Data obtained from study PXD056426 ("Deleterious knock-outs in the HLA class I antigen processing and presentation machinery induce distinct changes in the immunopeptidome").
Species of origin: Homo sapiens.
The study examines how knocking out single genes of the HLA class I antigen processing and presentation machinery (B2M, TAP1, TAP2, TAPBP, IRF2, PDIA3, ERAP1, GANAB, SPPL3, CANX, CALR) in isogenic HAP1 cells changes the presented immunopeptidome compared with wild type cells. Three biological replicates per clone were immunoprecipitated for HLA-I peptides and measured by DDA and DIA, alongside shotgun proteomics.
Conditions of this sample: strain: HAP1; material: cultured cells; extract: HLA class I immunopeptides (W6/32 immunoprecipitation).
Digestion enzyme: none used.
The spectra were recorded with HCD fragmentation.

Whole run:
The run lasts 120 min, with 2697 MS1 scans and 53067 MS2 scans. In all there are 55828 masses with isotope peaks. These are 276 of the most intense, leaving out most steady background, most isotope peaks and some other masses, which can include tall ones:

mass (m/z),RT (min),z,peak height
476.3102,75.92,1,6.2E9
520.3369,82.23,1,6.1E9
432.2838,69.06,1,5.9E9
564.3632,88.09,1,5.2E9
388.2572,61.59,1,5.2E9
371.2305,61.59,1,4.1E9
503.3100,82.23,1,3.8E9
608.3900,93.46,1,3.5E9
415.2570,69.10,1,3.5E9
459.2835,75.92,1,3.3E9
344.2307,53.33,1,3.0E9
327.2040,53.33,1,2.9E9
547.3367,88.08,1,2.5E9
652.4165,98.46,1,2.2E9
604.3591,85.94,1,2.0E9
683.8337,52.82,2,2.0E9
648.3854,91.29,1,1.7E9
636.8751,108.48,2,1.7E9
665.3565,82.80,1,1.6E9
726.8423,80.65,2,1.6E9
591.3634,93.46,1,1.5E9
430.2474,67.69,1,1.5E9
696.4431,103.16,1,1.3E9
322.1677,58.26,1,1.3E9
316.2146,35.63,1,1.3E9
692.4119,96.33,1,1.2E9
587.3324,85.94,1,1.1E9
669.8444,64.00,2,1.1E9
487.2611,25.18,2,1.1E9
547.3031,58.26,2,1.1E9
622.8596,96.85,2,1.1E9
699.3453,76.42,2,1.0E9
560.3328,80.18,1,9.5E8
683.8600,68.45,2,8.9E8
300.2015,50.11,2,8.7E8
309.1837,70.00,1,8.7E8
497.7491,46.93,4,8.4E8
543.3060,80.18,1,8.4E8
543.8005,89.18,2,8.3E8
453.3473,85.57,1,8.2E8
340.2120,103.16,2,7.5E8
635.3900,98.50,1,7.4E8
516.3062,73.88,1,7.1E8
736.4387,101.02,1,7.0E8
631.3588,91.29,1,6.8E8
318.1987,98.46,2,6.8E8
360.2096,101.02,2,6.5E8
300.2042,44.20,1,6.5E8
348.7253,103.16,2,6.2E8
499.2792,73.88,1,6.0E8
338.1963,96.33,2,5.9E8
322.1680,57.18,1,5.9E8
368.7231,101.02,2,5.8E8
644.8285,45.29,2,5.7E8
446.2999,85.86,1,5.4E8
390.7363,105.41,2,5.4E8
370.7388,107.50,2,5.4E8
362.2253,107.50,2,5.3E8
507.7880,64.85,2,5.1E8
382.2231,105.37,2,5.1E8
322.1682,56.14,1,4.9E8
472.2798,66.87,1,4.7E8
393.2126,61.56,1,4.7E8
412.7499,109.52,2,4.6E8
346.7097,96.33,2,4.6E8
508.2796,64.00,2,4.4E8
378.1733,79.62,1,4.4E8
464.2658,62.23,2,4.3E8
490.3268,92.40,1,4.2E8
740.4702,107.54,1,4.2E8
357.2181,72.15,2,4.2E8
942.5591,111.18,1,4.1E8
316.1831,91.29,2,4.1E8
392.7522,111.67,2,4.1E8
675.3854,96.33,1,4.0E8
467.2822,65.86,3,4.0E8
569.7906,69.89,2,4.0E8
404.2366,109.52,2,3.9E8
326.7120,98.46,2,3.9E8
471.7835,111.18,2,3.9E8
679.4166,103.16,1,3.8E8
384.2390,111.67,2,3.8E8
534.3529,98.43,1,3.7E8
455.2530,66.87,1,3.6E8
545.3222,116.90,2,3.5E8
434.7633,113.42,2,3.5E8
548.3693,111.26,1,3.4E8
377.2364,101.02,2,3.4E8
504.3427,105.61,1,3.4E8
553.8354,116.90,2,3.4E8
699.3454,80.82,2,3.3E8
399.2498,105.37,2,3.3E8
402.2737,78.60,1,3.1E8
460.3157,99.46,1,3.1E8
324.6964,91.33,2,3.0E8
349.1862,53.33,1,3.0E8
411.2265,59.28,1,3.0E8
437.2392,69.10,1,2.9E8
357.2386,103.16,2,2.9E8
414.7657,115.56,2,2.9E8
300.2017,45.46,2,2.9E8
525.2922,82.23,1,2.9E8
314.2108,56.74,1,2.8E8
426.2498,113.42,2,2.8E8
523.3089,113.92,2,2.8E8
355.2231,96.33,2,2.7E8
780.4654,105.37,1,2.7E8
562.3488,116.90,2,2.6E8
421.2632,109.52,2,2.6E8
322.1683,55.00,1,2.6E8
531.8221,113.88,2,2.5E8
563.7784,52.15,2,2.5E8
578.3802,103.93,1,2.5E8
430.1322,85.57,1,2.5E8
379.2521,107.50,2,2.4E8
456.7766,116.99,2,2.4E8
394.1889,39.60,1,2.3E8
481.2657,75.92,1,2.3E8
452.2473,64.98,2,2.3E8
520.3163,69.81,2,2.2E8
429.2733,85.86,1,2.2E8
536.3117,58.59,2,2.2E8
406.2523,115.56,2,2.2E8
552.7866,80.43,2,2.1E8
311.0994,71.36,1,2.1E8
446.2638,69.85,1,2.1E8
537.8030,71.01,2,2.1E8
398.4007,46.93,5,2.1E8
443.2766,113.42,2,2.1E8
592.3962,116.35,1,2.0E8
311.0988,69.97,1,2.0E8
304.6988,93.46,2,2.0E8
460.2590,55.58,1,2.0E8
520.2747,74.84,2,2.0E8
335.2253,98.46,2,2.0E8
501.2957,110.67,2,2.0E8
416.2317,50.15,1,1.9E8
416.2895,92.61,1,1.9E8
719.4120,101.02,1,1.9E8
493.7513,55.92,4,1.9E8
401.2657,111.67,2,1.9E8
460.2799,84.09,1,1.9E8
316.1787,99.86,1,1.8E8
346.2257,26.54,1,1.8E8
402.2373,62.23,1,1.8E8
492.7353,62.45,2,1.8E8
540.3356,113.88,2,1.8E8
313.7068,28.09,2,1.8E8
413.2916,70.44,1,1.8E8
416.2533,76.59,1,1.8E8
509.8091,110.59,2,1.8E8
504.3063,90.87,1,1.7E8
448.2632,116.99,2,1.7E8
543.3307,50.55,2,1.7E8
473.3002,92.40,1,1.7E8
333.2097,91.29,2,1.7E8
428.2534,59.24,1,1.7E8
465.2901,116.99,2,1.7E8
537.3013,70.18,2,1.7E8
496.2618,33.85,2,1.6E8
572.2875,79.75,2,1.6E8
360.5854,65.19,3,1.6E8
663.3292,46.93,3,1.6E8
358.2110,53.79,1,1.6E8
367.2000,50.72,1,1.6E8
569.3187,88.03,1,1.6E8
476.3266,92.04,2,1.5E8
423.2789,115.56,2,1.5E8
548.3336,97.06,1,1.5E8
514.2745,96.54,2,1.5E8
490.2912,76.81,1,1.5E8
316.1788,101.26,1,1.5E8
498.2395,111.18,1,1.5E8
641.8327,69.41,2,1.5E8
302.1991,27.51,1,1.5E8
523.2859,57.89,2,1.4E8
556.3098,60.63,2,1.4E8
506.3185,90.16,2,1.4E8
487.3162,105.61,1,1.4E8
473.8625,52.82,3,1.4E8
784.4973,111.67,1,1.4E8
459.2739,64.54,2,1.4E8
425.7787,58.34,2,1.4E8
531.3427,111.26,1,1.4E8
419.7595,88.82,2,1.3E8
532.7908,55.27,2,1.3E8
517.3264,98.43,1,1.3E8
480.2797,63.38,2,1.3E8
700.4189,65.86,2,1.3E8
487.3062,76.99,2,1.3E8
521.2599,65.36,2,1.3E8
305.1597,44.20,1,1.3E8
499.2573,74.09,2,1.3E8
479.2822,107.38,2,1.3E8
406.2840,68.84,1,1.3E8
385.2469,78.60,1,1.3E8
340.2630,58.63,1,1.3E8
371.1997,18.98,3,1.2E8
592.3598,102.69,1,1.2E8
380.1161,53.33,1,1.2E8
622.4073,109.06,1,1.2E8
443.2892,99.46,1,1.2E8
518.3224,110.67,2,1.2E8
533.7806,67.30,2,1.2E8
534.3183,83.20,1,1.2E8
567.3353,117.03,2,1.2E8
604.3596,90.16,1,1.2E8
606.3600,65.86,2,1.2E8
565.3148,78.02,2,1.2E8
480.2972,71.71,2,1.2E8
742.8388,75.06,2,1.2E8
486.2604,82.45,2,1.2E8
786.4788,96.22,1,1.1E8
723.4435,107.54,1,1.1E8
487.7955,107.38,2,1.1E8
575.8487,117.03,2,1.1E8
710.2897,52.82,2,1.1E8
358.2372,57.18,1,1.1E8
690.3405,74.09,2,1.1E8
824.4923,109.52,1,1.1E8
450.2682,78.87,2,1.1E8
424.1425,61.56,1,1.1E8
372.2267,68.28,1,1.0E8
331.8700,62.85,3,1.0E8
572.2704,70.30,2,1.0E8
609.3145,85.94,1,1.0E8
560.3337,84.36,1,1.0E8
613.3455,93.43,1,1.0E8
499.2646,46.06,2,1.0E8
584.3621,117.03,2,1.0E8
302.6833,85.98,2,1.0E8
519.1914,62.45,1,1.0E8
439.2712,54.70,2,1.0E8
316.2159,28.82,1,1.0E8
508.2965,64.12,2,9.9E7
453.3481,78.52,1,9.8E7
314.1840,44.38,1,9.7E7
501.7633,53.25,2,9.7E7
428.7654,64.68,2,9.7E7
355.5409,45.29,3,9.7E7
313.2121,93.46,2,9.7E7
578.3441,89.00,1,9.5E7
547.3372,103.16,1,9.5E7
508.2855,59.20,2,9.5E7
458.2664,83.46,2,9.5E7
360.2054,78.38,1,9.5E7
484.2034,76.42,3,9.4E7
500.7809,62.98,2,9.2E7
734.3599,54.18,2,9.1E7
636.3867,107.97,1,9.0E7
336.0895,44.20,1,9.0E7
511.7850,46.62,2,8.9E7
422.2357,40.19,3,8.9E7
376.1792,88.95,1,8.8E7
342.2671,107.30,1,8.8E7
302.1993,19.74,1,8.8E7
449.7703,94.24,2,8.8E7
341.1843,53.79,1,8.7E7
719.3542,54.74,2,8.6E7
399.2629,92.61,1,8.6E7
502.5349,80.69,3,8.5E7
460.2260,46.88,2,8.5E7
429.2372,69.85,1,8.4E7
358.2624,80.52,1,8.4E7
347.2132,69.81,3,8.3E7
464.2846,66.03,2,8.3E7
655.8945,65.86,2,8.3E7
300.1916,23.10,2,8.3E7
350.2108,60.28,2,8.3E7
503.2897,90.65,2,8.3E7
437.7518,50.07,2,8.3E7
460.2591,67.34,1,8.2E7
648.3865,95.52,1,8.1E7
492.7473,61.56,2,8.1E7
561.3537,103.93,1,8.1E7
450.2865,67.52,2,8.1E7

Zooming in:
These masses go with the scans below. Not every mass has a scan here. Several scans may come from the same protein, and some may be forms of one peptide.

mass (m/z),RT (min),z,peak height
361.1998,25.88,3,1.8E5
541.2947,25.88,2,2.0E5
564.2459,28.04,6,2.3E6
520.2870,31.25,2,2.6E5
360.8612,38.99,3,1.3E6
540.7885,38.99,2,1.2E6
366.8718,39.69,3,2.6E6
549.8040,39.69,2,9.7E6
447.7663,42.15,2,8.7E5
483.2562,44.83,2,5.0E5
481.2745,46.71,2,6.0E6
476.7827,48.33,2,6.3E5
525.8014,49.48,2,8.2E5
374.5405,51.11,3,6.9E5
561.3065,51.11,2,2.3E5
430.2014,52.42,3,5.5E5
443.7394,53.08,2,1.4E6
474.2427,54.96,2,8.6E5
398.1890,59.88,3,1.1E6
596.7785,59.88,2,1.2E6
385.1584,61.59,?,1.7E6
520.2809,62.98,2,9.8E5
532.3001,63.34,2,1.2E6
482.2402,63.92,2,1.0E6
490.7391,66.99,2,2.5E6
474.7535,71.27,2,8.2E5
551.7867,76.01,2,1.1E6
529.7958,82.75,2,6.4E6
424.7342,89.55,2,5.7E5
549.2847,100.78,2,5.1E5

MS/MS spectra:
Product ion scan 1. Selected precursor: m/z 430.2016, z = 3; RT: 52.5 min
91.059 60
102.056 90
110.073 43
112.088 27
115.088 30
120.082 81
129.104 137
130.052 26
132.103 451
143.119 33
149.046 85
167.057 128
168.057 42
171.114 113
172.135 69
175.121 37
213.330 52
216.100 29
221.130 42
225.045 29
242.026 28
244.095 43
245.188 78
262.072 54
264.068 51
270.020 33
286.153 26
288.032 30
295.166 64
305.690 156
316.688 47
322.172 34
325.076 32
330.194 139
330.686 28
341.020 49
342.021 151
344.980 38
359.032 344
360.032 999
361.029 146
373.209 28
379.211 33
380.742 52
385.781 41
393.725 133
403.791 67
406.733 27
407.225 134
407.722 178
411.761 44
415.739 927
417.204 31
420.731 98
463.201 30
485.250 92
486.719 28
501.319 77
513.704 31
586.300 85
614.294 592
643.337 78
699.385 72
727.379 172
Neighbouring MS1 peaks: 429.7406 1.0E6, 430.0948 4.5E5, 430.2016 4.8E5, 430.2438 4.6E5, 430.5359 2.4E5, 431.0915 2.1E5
Peak assignments: nothing assigned
Possible sequences: no peptide assigned

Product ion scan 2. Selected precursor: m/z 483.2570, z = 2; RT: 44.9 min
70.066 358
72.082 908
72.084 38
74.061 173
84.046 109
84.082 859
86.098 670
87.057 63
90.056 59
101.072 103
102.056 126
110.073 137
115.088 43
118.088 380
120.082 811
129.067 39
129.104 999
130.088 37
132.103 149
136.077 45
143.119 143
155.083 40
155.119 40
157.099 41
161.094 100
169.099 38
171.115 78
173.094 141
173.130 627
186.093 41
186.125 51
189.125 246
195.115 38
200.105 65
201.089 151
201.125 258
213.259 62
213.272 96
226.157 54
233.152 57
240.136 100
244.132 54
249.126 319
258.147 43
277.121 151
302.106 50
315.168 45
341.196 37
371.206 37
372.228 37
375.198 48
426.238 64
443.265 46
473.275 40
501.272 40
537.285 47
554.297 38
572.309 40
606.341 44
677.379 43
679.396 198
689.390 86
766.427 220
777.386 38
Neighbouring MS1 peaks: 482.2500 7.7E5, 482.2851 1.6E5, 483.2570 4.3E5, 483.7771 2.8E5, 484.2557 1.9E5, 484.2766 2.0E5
Peak assignments: y1 +V (118.088) | y2 +A (189.125) | y7 (689.390) | b2 +FE (277.121) | b7 (777.386) | y2-H2O (171.115) | a2 (249.126) | internal SGV (244.132) | internal SGVA (315.168) | internal KSGV (372.228) | imm(V) (72.082) | imm(E-H2O) (84.046) | imm(K-NH3) (84.082) | imm(E) (102.056) | imm(F) (120.082)
Possible sequences:
- FEEKSGVAV (confidence 0.90)
Source protein: Guanine nucleotide exchange factor DBS (MCF2L, O15068)

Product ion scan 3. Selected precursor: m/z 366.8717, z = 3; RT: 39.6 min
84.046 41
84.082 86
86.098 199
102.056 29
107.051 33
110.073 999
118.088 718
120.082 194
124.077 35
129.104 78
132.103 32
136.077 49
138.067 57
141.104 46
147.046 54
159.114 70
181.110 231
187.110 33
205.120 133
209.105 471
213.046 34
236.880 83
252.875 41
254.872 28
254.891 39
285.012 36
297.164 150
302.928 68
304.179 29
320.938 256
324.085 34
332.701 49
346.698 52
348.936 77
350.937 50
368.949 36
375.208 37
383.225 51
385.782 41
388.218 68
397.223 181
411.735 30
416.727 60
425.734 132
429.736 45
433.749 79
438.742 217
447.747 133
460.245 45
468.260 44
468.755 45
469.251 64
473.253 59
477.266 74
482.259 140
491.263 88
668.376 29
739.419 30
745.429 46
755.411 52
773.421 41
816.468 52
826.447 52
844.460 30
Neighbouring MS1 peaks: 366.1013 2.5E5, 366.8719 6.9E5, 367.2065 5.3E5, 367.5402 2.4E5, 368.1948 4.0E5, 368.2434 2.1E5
Peak assignments: y1 +V (118.088) | y2 +S (205.120) | b2 +HA (209.105) | b5(2+) +IDR (297.164) | b6(2+) +V (346.698) | b7(2+) +T (397.223) | b8(2+) +T (447.747) | b9(2+) +S (491.263) | y2-H2O (187.110) | b3-H2O (304.179) | b7-H2O(2+) (388.218) | b8-H2O(2+) (438.742) | b9-H2O(2+) (482.259) | a2 (181.110) | imm(L/I) (86.098) | imm(H) (110.073)
Possible sequences:
- HAIDRVTTSV (confidence 0.99)
Source protein: Leucine-rich repeat-containing protein 1 (LRRC1, Q9BTT6)

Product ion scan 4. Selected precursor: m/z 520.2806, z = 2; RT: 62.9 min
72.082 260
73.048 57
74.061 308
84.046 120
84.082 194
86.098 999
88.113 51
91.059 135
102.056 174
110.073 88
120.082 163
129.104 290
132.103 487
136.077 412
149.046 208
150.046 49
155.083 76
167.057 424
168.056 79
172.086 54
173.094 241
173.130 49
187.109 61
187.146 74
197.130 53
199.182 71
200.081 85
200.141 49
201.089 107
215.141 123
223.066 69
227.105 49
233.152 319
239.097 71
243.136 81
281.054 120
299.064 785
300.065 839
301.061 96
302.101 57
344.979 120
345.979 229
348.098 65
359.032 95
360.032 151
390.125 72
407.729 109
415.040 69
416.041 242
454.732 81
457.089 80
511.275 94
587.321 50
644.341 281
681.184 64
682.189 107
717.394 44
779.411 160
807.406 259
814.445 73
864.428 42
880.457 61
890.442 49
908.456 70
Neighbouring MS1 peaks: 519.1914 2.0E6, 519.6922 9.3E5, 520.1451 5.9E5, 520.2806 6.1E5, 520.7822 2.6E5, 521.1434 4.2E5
Peak assignments: y1 +L (132.103) | y2 +T (233.152) | b5 (587.321) | b6 +G (644.341) | b7 +Y (807.406) | b8 +T (908.456) | b8(2+) (454.732) | y2-H2O (215.141) | b8-H2O (890.442) | a7 (779.411) | a8 (880.457) | precursor-H2O(2+) (511.275) | imm(T) (74.061) | imm(E-H2O) (84.046) | imm(L/I) (86.098) | imm(E) (102.056) | imm(Y) (136.077)
Possible sequences:
- RETISGYTL (confidence 0.98)
Source protein: Protocadherin Fat 1 (FAT1, Q14517)

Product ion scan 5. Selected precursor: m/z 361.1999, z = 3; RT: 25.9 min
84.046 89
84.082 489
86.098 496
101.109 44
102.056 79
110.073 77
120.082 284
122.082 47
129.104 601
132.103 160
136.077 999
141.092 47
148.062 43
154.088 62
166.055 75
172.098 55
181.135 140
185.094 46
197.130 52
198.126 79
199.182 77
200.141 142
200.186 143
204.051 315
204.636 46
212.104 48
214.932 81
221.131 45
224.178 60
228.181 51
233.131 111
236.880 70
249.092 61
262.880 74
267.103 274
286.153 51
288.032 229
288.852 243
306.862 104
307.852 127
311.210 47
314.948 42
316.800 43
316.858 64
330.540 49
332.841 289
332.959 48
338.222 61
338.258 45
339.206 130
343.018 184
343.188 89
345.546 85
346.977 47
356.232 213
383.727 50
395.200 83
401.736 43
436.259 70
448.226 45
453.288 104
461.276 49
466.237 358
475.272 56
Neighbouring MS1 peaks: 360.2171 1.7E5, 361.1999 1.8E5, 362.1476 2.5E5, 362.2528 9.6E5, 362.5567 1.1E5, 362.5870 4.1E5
Peak assignments: y1 +M(+15.99) (166.055) | y2 +T (267.103) | y3 +K (395.200) | y4 +A (466.237) | b3 +KLN (356.232) | b4 +P (453.288) | y1-CH4SO (102.056) | y2-H2O (249.092) | y4-H2O (448.226) | b2-H2O (224.178) | b3-H2O (338.222) | b3-NH3 (339.206) | b4-NH3 (436.259) | a1 (101.109) | imm(K-NH3) (84.082) | imm(L/I) (86.098) | imm(Y) (136.077)
Possible sequences:
- KLNPYAKTM(+15.99) (confidence 0.99)
Source protein: Large ribosomal subunit protein uL4 (RPL4, P36578)

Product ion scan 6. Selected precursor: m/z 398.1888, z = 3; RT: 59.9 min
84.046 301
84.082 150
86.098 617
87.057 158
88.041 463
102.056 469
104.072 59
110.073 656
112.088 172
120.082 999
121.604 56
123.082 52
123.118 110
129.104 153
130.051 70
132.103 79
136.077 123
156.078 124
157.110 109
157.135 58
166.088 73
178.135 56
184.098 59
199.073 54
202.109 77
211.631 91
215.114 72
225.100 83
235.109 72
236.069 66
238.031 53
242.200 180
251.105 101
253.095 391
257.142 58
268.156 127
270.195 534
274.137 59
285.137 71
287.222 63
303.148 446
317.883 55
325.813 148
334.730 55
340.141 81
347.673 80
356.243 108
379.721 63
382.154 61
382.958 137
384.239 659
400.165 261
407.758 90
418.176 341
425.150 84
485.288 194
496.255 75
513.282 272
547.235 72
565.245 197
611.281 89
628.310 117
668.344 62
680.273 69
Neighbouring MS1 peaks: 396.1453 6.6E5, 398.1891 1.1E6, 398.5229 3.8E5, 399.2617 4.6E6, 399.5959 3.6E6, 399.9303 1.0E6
Peak assignments: y1 +F (166.088) | y2 +H (303.148) | y3 +D (418.176) | y4 +F (565.245) | y5 +D (680.273) | b2 +RL (270.195) | b3 +N (384.239) | b4 +E (513.282) | b4(2+) (257.142) | b5 +D (628.310) | y2-H2O (285.137) | y3-H2O (400.165) | y4-H2O (547.235) | b4-NH3 (496.255) | b5-NH3 (611.281) | a2 (242.200) | a3 (356.243) | a4 (485.288) | internal DH-CO (225.100) | internal DH (253.095) | imm(E-H2O) (84.046) | imm(L/I) (86.098) | imm(N) (87.057) | imm(D) (88.041) | imm(E) (102.056) | imm(H) (110.073) | imm(R-NH3) (112.088) | imm(F) (120.082)
Possible sequences:
- RLNEDFDHF (confidence 0.99)
Source protein: Mitotic checkpoint serine/threonine-protein kinase BUB1 beta (BUB1B, O60566)

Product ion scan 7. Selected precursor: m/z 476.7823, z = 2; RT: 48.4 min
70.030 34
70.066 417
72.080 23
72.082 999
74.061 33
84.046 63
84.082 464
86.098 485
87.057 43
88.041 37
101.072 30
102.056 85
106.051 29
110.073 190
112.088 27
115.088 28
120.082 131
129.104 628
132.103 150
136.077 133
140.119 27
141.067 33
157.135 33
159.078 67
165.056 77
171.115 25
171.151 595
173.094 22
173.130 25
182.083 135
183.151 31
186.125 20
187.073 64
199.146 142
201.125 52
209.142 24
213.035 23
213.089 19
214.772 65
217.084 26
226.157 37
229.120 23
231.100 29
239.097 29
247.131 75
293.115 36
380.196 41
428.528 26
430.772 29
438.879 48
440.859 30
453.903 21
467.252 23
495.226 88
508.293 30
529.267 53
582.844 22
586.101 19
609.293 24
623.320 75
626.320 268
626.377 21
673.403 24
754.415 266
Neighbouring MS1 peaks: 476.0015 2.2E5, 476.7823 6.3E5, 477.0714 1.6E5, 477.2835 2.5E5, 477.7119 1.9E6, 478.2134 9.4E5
Peak assignments: y1 +L (132.103) | y2 +D (247.131) | y5 +PGQ (529.267) | y6 +P (626.320) | y7 +K (754.415) | b2 +VV (199.146) | y2-H2O (229.120) | y6-NH3 (609.293) | a2 (171.151) | internal PPGQ (380.196) | internal PPGQD (495.226) | imm(P) (70.066) | imm(V) (72.080) | imm(Q-NH3) (84.046) | imm(K-NH3) (84.082) | imm(L/I) (86.098) | imm(D) (88.041) | imm(Q) (101.072)
Possible sequences:
- VVKPPGQDL (confidence 0.99)
Source protein: Coiled-coil domain-containing protein 138 (CCDC138, Q96M89)

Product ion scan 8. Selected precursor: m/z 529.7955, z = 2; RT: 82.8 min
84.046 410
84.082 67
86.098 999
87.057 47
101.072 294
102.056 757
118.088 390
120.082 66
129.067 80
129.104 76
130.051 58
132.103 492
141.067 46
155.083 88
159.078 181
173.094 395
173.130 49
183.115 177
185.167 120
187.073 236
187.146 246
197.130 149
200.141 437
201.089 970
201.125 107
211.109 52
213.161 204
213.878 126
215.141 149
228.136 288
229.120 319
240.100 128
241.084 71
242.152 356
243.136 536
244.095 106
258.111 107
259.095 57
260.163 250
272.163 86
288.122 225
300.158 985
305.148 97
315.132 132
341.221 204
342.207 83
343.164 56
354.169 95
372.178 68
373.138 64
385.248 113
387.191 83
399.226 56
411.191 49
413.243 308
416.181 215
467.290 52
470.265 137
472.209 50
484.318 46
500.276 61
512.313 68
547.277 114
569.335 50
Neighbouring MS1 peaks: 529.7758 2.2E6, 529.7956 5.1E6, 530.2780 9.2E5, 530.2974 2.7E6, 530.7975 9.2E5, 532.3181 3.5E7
Peak assignments: y1 +L (132.103) | y2 +Q (260.163) | y5 +TGE (547.277) | b2 +AE (201.089) | b3 +V (300.158) | b4 +L (413.243) | b5 +V (512.313) | y2-H2O (242.152) | y2-NH3 (243.136) | y3-NH3 (372.178) | a2 (173.094) | a3 (272.163) | a4 (385.248) | a5 (484.318) | internal TGE (288.122) | internal GEQ (315.132) | internal EVL (342.207) | internal VTGE (387.191) | internal TGEQ (416.181) | imm(E-H2O) (84.046) | imm(L/I) (86.098) | imm(Q) (101.072) | imm(E) (102.056)
Possible sequences:
- AEVLVTGEQL (confidence 0.99)
Source protein: DEP domain-containing mTOR-interacting protein (DEPTOR, Q8TB45)

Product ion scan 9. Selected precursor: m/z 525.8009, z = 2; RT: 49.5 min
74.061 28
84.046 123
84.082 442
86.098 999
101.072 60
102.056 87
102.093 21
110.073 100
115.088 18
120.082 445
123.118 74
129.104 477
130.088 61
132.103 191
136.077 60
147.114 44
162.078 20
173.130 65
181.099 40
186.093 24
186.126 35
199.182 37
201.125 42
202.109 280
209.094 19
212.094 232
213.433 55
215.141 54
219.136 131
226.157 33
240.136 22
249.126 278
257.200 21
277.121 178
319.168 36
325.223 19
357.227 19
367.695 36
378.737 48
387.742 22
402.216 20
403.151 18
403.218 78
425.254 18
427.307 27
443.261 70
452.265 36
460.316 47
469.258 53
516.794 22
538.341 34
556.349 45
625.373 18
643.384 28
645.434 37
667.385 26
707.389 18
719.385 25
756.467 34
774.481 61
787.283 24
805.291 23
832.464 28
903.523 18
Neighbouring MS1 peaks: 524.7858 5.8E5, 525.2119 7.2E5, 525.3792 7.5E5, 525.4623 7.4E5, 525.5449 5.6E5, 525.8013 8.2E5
Peak assignments: y1 +L (132.103) | y2 +S (219.136) | y4 +KI (460.316) | y6 +GK (645.434) | y7 +E (774.481) | y7(2+) (387.742) | y8 +E (903.523) | y8(2+) (452.265) | b2 +FE (277.121) | b6 (719.385) | b7 +I (832.464) | y2-H2O (201.125) | y7-H2O (756.467) | y7-H2O(2+) (378.737) | y8-H2O(2+) (443.261) | a2 (249.126) | precursor-H2O(2+) (516.794) | internal GK (186.126) | internal KK (257.200) | internal GKKI (427.307) | imm(E-H2O) (84.046) | imm(K-NH3) (84.082) | imm(L/I) (86.098) | imm(E) (102.056) | imm(F) (120.082)
Possible sequences:
- FEEGKKISL (confidence 0.99)
Source protein: Golgi reassembly-stacking protein 2 (GORASP2, Q9H8Y8)

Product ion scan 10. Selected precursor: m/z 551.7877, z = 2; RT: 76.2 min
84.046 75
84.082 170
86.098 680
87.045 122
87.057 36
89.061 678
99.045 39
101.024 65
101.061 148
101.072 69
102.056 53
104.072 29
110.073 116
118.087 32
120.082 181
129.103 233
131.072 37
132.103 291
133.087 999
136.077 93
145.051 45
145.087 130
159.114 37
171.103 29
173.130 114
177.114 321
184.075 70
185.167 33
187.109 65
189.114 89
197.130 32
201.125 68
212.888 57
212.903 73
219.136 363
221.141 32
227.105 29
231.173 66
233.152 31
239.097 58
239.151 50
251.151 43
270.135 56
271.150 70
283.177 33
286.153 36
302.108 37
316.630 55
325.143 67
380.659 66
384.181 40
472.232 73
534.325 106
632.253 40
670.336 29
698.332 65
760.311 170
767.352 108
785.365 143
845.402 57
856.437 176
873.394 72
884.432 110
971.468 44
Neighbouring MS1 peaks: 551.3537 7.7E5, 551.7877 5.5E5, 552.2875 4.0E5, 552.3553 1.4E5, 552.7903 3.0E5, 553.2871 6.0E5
Peak assignments: y1 +L (132.103) | y2 +S (219.136) | b2 +RE (286.153) | b3 +W (472.232) | b5 +PE (698.332) | b6 +S (785.365) | b7 +V (884.432) | b8 +S (971.468) | y2-H2O (201.125) | b6-H2O (767.352) | b6-H2O(2+) (384.181) | a5 (670.336) | a7 (856.437) | imm(E-H2O) (84.046) | imm(L/I) (86.098) | imm(E) (102.056)
Possible sequences:
- REWPESVSL (confidence 0.99)
Source protein: Zinc finger protein 2 (ZNF2, Q9BSG1)

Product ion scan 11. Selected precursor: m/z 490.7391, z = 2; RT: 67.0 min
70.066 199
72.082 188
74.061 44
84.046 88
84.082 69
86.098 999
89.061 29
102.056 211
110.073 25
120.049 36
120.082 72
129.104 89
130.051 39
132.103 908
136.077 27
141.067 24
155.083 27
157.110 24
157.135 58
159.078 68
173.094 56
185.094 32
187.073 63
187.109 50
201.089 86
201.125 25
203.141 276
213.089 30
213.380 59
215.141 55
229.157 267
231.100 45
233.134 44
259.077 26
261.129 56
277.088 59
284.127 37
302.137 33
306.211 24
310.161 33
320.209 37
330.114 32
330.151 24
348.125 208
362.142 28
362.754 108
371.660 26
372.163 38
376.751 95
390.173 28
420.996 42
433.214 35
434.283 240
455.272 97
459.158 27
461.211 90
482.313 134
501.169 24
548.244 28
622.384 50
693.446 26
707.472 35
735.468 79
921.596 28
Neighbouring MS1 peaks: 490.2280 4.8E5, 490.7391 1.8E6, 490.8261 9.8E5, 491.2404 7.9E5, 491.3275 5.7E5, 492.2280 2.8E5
Peak assignments: y1 +L (132.103) | y2 +A (203.141) | b2 +AE (201.089) | b3 +M(+15.99) (348.125) | b4 +L (461.211) | b5 +S (548.244) | b3-CH4SO (284.127) | b3-H2O (330.114) | a2 (173.094) | a4 (433.214) | internal LS (201.125) | internal TE-H2O (213.089) | internal TE (231.100) | internal M(+15.99)L-CO (233.134) | internal EM(+15.99)-H2O (259.077) | internal M(+15.99)L (261.129) | internal EM(+15.99) (277.088) | internal TEA (302.137) | internal EM(+15.99)L-H2O (372.163) | internal EM(+15.99)L (390.173) | imm(T) (74.061) | imm(E-H2O) (84.046) | imm(L/I) (86.098) | imm(E) (102.056)
Possible sequences:
- AEM(+15.99)LSTEAL (confidence 0.98)
Source protein: RNA polymerase II-associated protein 1 (RPAP1, Q9BWH6)

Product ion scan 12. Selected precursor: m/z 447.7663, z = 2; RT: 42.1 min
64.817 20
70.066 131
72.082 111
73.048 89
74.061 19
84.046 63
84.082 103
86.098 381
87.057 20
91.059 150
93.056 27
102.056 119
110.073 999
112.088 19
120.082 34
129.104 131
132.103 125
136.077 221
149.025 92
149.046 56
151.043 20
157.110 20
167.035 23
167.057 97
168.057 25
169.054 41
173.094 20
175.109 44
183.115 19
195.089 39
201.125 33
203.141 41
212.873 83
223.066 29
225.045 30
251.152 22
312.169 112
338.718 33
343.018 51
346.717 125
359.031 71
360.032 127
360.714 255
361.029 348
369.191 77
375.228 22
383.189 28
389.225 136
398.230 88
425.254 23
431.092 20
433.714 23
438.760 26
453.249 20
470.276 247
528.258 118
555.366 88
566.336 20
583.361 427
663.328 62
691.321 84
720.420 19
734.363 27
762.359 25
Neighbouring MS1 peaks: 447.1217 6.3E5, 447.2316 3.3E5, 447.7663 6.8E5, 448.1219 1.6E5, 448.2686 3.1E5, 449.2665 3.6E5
Peak assignments: y2 +GV (175.109) | y3 +H (312.169) | y4 +I (425.254) | b4 (470.276) | b5 +I (583.361) | b6 +H (720.420) | b6(2+) (360.714) | b7(2+) +G (389.225) | b4-NH3 (453.249) | b5-NH3 (566.336) | a5 (555.366) | precursor-H2O(2+) (438.760) | internal HG (195.089) | internal IH (251.152) | imm(V) (72.082) | imm(E-H2O) (84.046) | imm(L/I) (86.098) | imm(E) (102.056) | imm(H) (110.073) | imm(R-NH3) (112.088)
Possible sequences:
- RLAEIHGV (confidence 0.98)
Source protein: Dihydropyrimidinase-related protein 4 (DPYSL4, O14531)

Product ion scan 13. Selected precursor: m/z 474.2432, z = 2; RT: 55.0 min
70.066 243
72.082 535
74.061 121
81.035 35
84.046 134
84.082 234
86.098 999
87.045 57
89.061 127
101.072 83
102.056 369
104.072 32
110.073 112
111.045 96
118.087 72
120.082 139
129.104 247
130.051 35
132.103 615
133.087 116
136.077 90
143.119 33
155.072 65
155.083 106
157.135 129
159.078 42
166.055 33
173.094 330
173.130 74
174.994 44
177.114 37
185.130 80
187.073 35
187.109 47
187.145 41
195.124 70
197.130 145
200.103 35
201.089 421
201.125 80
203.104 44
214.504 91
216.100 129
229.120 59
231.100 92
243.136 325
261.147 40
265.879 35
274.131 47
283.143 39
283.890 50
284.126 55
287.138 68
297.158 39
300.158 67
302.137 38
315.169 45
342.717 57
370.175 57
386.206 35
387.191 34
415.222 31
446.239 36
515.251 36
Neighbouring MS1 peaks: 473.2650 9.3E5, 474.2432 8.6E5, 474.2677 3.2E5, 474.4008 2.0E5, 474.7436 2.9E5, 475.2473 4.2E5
Peak assignments: y1 +L (132.103) | y2 +E (261.147) | b2 +AE (201.089) | b3 +V (300.158) | b4 +S (387.191) | b5 +Q (515.251) | y2-H2O (243.136) | y4-H2O (415.222) | a2 (173.094) | internal VS (187.109) | internal QA (200.103) | internal EV-CO (201.125) | internal TE-CO (203.104) | internal SQ (216.100) | internal EV (229.120) | internal TE (231.100) | internal ATE-H2O (284.126) | internal SQA (287.138) | internal VSQ-H2O (297.158) | internal ATE (302.137) | internal VSQ (315.169) | internal VSQA (386.206) | imm(V) (72.082) | imm(T) (74.061) | imm(E-H2O) (84.046) | imm(L/I) (86.098) | imm(Q) (101.072) | imm(E) (102.056)
Possible sequences:
- AEVSQATEL (confidence 0.90)
Source protein: Leucine-rich repeat-containing protein 1 (LRRC1, Q9BTT6)

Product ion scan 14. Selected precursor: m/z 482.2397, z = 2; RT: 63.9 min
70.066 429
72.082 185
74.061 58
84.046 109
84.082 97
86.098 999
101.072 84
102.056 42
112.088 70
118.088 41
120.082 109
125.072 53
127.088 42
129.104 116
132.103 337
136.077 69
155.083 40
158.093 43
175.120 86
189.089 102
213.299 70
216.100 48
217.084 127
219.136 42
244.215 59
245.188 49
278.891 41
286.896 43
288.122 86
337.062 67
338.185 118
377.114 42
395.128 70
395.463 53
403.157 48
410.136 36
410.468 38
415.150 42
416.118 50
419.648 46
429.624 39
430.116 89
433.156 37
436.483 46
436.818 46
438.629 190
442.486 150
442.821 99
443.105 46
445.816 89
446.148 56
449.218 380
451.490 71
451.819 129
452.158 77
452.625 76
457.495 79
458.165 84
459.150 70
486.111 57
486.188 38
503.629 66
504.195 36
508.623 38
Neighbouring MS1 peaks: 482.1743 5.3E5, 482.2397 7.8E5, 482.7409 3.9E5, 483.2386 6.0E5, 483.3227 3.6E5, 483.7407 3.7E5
Peak assignments: y1 +L (132.103) | y2 +I (245.188) | b2 +SE (217.084) | b4 +SE (433.156) | b5 +A (504.195) | b4-H2O (415.150) | b5-H2O (486.188) | a2 (189.089) | internal SEA (288.122) | imm(E-H2O) (84.046) | imm(L/I) (86.098) | imm(Q) (101.072) | imm(E) (102.056)
Possible sequences:
- SESEASQIL (confidence 0.90)
- ESAESTNIL (confidence 0.05)
Another sequence also explains some of the peaks.
Source protein: Ribosomal protein S6 kinase alpha-4 (RPS6KA4, O75676)

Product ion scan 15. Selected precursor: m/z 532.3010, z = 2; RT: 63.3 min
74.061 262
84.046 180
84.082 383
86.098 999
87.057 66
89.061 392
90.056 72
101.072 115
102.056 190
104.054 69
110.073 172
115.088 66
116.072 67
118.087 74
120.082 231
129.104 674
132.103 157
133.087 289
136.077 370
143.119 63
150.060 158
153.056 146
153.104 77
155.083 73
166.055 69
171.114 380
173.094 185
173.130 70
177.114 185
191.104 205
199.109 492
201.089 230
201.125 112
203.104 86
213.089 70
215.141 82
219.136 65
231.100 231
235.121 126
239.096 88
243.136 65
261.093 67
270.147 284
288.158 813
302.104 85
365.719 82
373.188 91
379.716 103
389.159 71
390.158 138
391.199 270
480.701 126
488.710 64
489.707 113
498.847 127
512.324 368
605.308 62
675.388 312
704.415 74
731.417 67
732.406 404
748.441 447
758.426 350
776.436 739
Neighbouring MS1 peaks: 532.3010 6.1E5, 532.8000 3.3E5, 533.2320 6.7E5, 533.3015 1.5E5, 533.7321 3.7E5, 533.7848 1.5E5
Peak assignments: y1 +A (90.056) | y2 +T (191.104) | y3 +P (288.158) | b4 (512.324) | b5 +Y (675.388) | b6 +T (776.436) | y2-H2O (173.094) | y3-H2O (270.147) | b6-H2O (758.426) | b6-H2O(2+) (379.716) | a6 (748.441) | imm(T) (74.061) | imm(E-H2O) (84.046) | imm(L/I) (86.098) | imm(E) (102.056) | imm(Y) (136.077)
Possible sequences:
- RLLEYTPTA (confidence 0.99)
Source protein: Glycogen synthase kinase-3 beta (GSK3B, P49841)

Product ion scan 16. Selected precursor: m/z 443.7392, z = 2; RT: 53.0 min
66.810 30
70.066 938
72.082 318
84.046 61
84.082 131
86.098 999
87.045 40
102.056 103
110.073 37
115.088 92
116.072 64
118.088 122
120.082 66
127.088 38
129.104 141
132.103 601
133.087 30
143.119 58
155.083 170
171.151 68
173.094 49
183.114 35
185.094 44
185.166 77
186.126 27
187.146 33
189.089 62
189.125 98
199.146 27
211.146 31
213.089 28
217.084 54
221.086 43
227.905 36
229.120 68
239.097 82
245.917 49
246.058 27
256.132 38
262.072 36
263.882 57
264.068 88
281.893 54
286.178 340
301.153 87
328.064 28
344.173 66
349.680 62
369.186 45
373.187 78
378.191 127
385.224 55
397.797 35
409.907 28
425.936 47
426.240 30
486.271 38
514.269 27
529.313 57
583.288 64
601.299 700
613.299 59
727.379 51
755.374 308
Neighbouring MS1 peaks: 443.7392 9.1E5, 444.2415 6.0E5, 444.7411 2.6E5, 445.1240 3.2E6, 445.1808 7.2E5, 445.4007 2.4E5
Peak assignments: y1 +L (132.103) | y2 +G (189.125) | y3 +P (286.178) | b2 +SE (217.084) | b3 +R (373.187) | b4 +L (486.271) | b5 +D (601.299) | b5(2+) (301.153) | b6(2+) +P (349.680) | b7 +G (755.374) | b7(2+) (378.191) | b5-H2O (583.288) | b7-H2O(2+) (369.186) | a2 (189.089) | a7 (727.379) | internal PG-CO (127.088) | internal PG (155.083) | internal DP-CO (185.094) | internal DP (213.089) | internal LD (229.120) | internal RLD (385.224) | internal ERLD (514.269) | imm(P) (70.066) | imm(E-H2O) (84.046) | imm(L/I) (86.098) | imm(E) (102.056)
Possible sequences:
- SERLDPGL (confidence 0.99)
Source protein: Kinesin-like protein KIFC1 (KIFC1, Q9BW19)

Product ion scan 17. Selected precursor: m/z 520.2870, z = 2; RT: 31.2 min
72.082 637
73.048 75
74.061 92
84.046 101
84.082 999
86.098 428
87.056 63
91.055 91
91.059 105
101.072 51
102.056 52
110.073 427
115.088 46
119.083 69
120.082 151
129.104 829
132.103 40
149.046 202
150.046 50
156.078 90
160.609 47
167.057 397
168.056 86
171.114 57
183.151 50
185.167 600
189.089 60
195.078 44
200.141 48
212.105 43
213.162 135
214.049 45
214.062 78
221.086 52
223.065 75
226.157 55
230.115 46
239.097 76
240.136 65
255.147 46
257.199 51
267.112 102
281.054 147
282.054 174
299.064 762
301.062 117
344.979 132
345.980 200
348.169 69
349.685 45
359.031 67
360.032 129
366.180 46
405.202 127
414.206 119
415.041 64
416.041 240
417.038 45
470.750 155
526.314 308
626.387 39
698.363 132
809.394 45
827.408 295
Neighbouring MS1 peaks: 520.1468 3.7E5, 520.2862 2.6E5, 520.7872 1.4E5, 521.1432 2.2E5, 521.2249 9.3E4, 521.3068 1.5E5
Peak assignments: y1 +L (132.103) | y4 +HRT (526.314) | y6 +GD (698.363) | y6(2+) (349.685) | y7 +E (827.408) | y7(2+) (414.206) | y8(2+) +I (470.750) | b2 +VI (213.162) | y4-NH3(2+) (255.147) | y7-H2O (809.394) | y7-H2O(2+) (405.202) | a2 (185.167) | imm(V) (72.082) | imm(T) (74.061) | imm(E-H2O) (84.046) | imm(L/I) (86.098) | imm(E) (102.056) | imm(H) (110.073)
Possible sequences:
- VIEGDHRTL (confidence 0.99)
Source protein: Fatty acid synthase (FASN, P49327)

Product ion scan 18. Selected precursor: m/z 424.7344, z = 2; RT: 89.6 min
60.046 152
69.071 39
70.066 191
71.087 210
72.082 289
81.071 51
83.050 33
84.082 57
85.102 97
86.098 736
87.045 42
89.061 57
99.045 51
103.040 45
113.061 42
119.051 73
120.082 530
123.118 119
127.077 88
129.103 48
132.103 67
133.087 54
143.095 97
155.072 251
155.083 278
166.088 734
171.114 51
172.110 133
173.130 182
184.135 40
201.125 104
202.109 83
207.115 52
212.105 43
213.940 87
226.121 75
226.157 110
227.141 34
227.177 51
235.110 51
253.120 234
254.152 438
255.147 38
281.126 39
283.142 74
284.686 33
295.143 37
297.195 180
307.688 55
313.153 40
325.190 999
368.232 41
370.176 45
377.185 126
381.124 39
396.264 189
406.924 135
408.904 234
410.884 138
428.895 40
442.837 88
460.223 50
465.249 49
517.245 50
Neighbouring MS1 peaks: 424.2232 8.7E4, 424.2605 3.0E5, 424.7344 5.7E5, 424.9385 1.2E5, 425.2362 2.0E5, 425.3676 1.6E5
Peak assignments: y1 +F (166.088) | y2 +S (253.120) | b2 +GL (171.114) | b4 +GP (325.190) | y2-H2O (235.110) | b6-H2O (465.249) | a4 (297.195) | internal GP (155.083) | internal SL-CO (173.130) | internal SL (201.125) | internal GPA (226.121) | internal GPAS (313.153) | imm(S) (60.046) | imm(P) (70.066) | imm(L/I) (86.098) | imm(F) (120.082)
Possible sequences:
- GLGPASLSF (confidence 0.95)
Source protein: AP-4 complex subunit mu-1 (AP4M1, O00189)

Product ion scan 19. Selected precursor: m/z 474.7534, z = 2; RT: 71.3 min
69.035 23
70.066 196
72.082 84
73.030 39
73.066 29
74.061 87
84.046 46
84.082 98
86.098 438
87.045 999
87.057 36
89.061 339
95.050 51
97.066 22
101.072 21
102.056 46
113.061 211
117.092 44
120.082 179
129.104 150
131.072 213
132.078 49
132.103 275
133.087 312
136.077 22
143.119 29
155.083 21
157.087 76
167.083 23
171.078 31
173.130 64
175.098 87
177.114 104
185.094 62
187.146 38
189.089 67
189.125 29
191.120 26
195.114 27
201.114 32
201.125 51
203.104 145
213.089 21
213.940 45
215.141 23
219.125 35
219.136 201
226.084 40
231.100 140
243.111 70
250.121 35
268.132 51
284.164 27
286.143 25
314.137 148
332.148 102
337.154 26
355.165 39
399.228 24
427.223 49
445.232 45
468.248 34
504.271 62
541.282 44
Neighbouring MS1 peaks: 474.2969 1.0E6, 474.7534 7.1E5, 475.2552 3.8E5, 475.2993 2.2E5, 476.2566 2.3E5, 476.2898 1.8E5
Peak assignments: y1 +L (132.103) | y2 +S (219.136) | y5 +PST (504.271) | b2 +TE (231.100) | b3 +T (332.148) | b4 +I (445.232) | y2-H2O (201.125) | b2-H2O (213.089) | b3-H2O (314.137) | b4-H2O (427.223) | a1 (74.061) | a2 (203.104) | internal PST-H2O (268.132) | internal PST (286.143) | internal TIPS (399.228) | imm(P) (70.066) | imm(E-H2O) (84.046) | imm(L/I) (86.098) | imm(E) (102.056)
Possible sequences:
- TETIPSTSL (confidence 0.65)
- TETIGDLSI (confidence 0.30)
Another sequence also explains some of the peaks.
Source protein: Neuronal acetylcholine receptor subunit alpha-6 (CHRNA6, Q15825) (or a close relative), if the peptide is right

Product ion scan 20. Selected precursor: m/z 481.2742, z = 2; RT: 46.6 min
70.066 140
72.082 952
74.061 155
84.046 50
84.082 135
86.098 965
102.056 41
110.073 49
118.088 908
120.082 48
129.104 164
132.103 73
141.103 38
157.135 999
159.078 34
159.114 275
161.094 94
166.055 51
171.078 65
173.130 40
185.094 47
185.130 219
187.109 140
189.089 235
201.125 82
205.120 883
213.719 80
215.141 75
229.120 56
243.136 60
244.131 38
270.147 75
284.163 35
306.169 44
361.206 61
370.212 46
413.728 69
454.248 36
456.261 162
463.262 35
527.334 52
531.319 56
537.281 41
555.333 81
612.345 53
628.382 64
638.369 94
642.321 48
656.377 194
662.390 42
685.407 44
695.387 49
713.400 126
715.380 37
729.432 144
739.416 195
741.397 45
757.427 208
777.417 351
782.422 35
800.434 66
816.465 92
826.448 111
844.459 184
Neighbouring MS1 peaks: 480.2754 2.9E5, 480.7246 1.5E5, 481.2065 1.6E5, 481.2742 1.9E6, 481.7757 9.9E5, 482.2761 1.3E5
Peak assignments: y1 +V (118.088) | y2 +S (205.120) | y3 +T (306.169) | y6 +RVT (662.390) | y7 +D (777.417) | b2 +AI (185.130) | b4 +DR (456.261) | b5 +V (555.333) | b6 +T (656.377) | b7 +T (757.427) | b8 +S (844.459) | y2-H2O (187.109) | b6-H2O (638.369) | b7-H2O (739.416) | b7-H2O(2+) (370.212) | b8-H2O (826.448) | b8-H2O(2+) (413.728) | a2 (157.135) | a5 (527.334) | a6 (628.382) | a7 (729.432) | a8 (816.465) | internal TS-CO (161.094) | internal TS-H2O (171.078) | internal VT-CO (173.130) | internal TS (189.089) | internal VT (201.125) | internal ID (229.120) | imm(V) (72.082) | imm(T) (74.061) | imm(L/I) (86.098)
Possible sequences:
- AIDRVTTSV (confidence 0.99)
Source protein: Leucine-rich repeat-containing protein 1 (LRRC1, Q9BTT6)

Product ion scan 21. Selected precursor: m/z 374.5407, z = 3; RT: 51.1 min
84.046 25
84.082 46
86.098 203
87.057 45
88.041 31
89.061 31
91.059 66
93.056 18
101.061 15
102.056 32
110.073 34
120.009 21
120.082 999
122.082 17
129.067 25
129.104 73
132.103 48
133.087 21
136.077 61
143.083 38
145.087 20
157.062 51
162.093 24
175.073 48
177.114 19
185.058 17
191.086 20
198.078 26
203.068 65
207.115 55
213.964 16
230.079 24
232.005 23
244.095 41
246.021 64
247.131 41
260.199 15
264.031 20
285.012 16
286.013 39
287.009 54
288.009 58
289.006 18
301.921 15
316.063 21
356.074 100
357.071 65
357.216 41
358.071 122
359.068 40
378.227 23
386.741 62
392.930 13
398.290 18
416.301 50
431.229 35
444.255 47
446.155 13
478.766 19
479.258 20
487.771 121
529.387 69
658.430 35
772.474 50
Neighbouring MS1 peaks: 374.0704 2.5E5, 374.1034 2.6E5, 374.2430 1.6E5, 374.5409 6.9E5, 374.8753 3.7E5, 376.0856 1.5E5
Peak assignments: y1 +L (132.103) | y2 +K (260.199) | y3 +R (416.301) | y4 +I (529.387) | y5 +E (658.430) | y6 +N (772.474) | y6(2+) (386.741) | y7(2+) +D (444.255) | y8(2+) +S (487.771) | y3-H2O (398.290) | y6-NH3(2+) (378.227) | y8-H2O(2+) (478.766) | y8-NH3(2+) (479.258) | a2 (207.115) | internal SD-CO (175.073) | internal SD-H2O (185.058) | internal SD (203.068) | internal DN (230.079) | internal NE (244.095) | internal SDNE (446.155) | imm(E-H2O) (84.046) | imm(K-NH3) (84.082) | imm(L/I) (86.098) | imm(N) (87.057) | imm(D) (88.041) | imm(E) (102.056) | imm(F) (120.082)
Possible sequences:
- FSDNEIRKL (confidence 0.99)
Source protein: U2 small nuclear ribonucleoprotein A' (SNRPA1, P09661)

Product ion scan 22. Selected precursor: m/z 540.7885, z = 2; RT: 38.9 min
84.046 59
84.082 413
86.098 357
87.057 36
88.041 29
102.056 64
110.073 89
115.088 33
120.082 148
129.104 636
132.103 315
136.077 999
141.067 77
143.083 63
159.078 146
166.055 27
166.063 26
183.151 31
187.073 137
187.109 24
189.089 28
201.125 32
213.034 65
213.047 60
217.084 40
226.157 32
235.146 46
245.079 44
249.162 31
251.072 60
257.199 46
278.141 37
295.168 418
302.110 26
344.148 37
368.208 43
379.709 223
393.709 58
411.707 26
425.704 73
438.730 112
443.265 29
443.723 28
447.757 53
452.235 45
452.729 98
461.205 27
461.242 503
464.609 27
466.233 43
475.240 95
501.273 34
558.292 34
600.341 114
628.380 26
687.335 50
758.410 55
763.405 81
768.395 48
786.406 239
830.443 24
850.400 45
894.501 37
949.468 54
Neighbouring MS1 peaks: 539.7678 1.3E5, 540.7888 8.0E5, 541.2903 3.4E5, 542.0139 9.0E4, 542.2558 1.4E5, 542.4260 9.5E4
Peak assignments: y1 +L (132.103) | y2 +Y (295.168) | y7 (894.501) | y7(2+) (447.757) | b2 +GE (187.073) | b4 +KK (443.265) | b5 +D (558.292) | b6 +E (687.335) | b7 +V (786.406) | b7(2+) (393.709) | b8 +Y (949.468) | b8(2+) (475.240) | b7-H2O (768.395) | b8-H2O(2+) (466.233) | a2 (159.078) | a7 (758.410) | internal DE-CO (217.084) | internal DE (245.079) | internal KK (257.199) | internal DEV (344.148) | internal EKKD (501.273) | imm(E-H2O) (84.046) | imm(K-NH3) (84.082) | imm(L/I) (86.098) | imm(D) (88.041) | imm(E) (102.056) | imm(Y) (136.077)
Possible sequences:
- GEKKDEVYL (confidence 0.99)
Source protein: Glycogen synthase kinase-3 beta (GSK3B, P49841)

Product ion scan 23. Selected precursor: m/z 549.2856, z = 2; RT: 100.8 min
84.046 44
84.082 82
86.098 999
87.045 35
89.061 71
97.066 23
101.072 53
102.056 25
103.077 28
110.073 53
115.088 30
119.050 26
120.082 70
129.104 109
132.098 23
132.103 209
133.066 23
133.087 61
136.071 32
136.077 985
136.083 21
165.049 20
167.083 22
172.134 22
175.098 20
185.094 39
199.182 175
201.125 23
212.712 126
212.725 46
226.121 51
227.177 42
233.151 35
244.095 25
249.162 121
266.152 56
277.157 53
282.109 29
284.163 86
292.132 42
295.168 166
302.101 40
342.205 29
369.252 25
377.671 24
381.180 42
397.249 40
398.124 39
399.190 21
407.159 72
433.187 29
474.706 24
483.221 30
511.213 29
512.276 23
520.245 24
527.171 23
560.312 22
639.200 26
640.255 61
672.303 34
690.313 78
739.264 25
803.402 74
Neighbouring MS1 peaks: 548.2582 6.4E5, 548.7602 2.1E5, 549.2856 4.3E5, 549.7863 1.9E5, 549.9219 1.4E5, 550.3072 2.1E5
Peak assignments: y1 +I (132.103) | y2 +Y (295.168) | b2 +YQ (292.132) | b3 +D (407.159) | b6 +PSV (690.313) | b7 +L (803.402) | y2-H2O (277.157) | b6-H2O (672.303) | internal PS-H2O (167.083) | internal PS (185.094) | internal QD (244.095) | internal PSV-H2O (266.152) | internal PSV (284.163) | internal PSVL (397.249) | internal DPSV (399.190) | internal PSVLY (560.312) | imm(Q-NH3) (84.046) | imm(L/I) (86.098) | imm(Q) (101.072) | imm(Y) (136.077)
Possible sequences:
- YQDPSVLYI (confidence 0.85)
- other (confidence 0.15)
Source protein: Histone deacetylase 7 (HDAC7, Q8WUI4)

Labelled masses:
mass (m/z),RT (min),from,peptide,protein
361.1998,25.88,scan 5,KLNPYAKTM(+15.99),RPL4
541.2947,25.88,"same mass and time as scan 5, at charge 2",KLNPYAKTM(+15.99),RPL4
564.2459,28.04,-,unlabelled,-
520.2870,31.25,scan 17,VIEGDHRTL,FASN
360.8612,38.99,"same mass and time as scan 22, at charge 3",GEKKDEVYL,GSK3B
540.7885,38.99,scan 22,GEKKDEVYL,GSK3B
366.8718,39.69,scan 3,HAIDRVTTSV,LRRC1
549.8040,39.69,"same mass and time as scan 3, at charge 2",HAIDRVTTSV,LRRC1
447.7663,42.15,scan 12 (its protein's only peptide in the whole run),RLAEIHGV,DPYSL4 (rests on one peptide)
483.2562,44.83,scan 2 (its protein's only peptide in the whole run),FEEKSGVAV,MCF2L (rests on one peptide)
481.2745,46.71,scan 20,AIDRVTTSV,LRRC1
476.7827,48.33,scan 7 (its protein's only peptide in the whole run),VVKPPGQDL,CCDC138 (rests on one peptide)
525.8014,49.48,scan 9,FEEGKKISL,GORASP2
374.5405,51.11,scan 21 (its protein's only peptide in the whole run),FSDNEIRKL,SNRPA1 (rests on one peptide)
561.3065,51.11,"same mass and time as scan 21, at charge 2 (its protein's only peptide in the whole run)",FSDNEIRKL,SNRPA1 (rests on one peptide)
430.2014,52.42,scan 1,unlabelled,-
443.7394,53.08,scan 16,SERLDPGL,KIFC1
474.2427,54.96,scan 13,AEVSQATEL,LRRC1
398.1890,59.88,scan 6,RLNEDFDHF,BUB1B
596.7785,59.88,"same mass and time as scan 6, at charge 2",RLNEDFDHF,BUB1B
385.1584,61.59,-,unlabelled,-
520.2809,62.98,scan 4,RETISGYTL,FAT1
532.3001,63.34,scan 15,RLLEYTPTA,GSK3B
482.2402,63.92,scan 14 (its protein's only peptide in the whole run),SESEASQIL,RPS6KA4 (rests on one peptide)
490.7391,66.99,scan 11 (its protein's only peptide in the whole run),AEM(+15.99)LSTEAL,RPAP1 (rests on one peptide)
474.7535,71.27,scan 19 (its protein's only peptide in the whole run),TETIPSTSL (uncertain),"CHRNA6 (or a close relative), if the peptide is right (rests on one peptide)"
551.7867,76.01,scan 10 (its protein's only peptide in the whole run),REWPESVSL,ZNF2 (rests on one peptide)
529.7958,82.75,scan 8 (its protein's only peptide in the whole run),AEVLVTGEQL,DEPTOR (rests on one peptide)
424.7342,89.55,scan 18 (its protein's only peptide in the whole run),GLGPASLSF,AP4M1 (rests on one peptide)
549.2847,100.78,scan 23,YQDPSVLYI,HDAC7

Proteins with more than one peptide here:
- Scans 3, 13 and 20: 3 peptides of Leucine-rich repeat-containing protein 1 (LRRC1, Q9BTT6). These scans cover residues 352-360 and 515-524 of its 524 residues.
- Scans 15 and 22: 2 peptides of Glycogen synthase kinase-3 beta (GSK3B, P49841). These scans cover residues 120-128 and 319-327 of its 420 residues.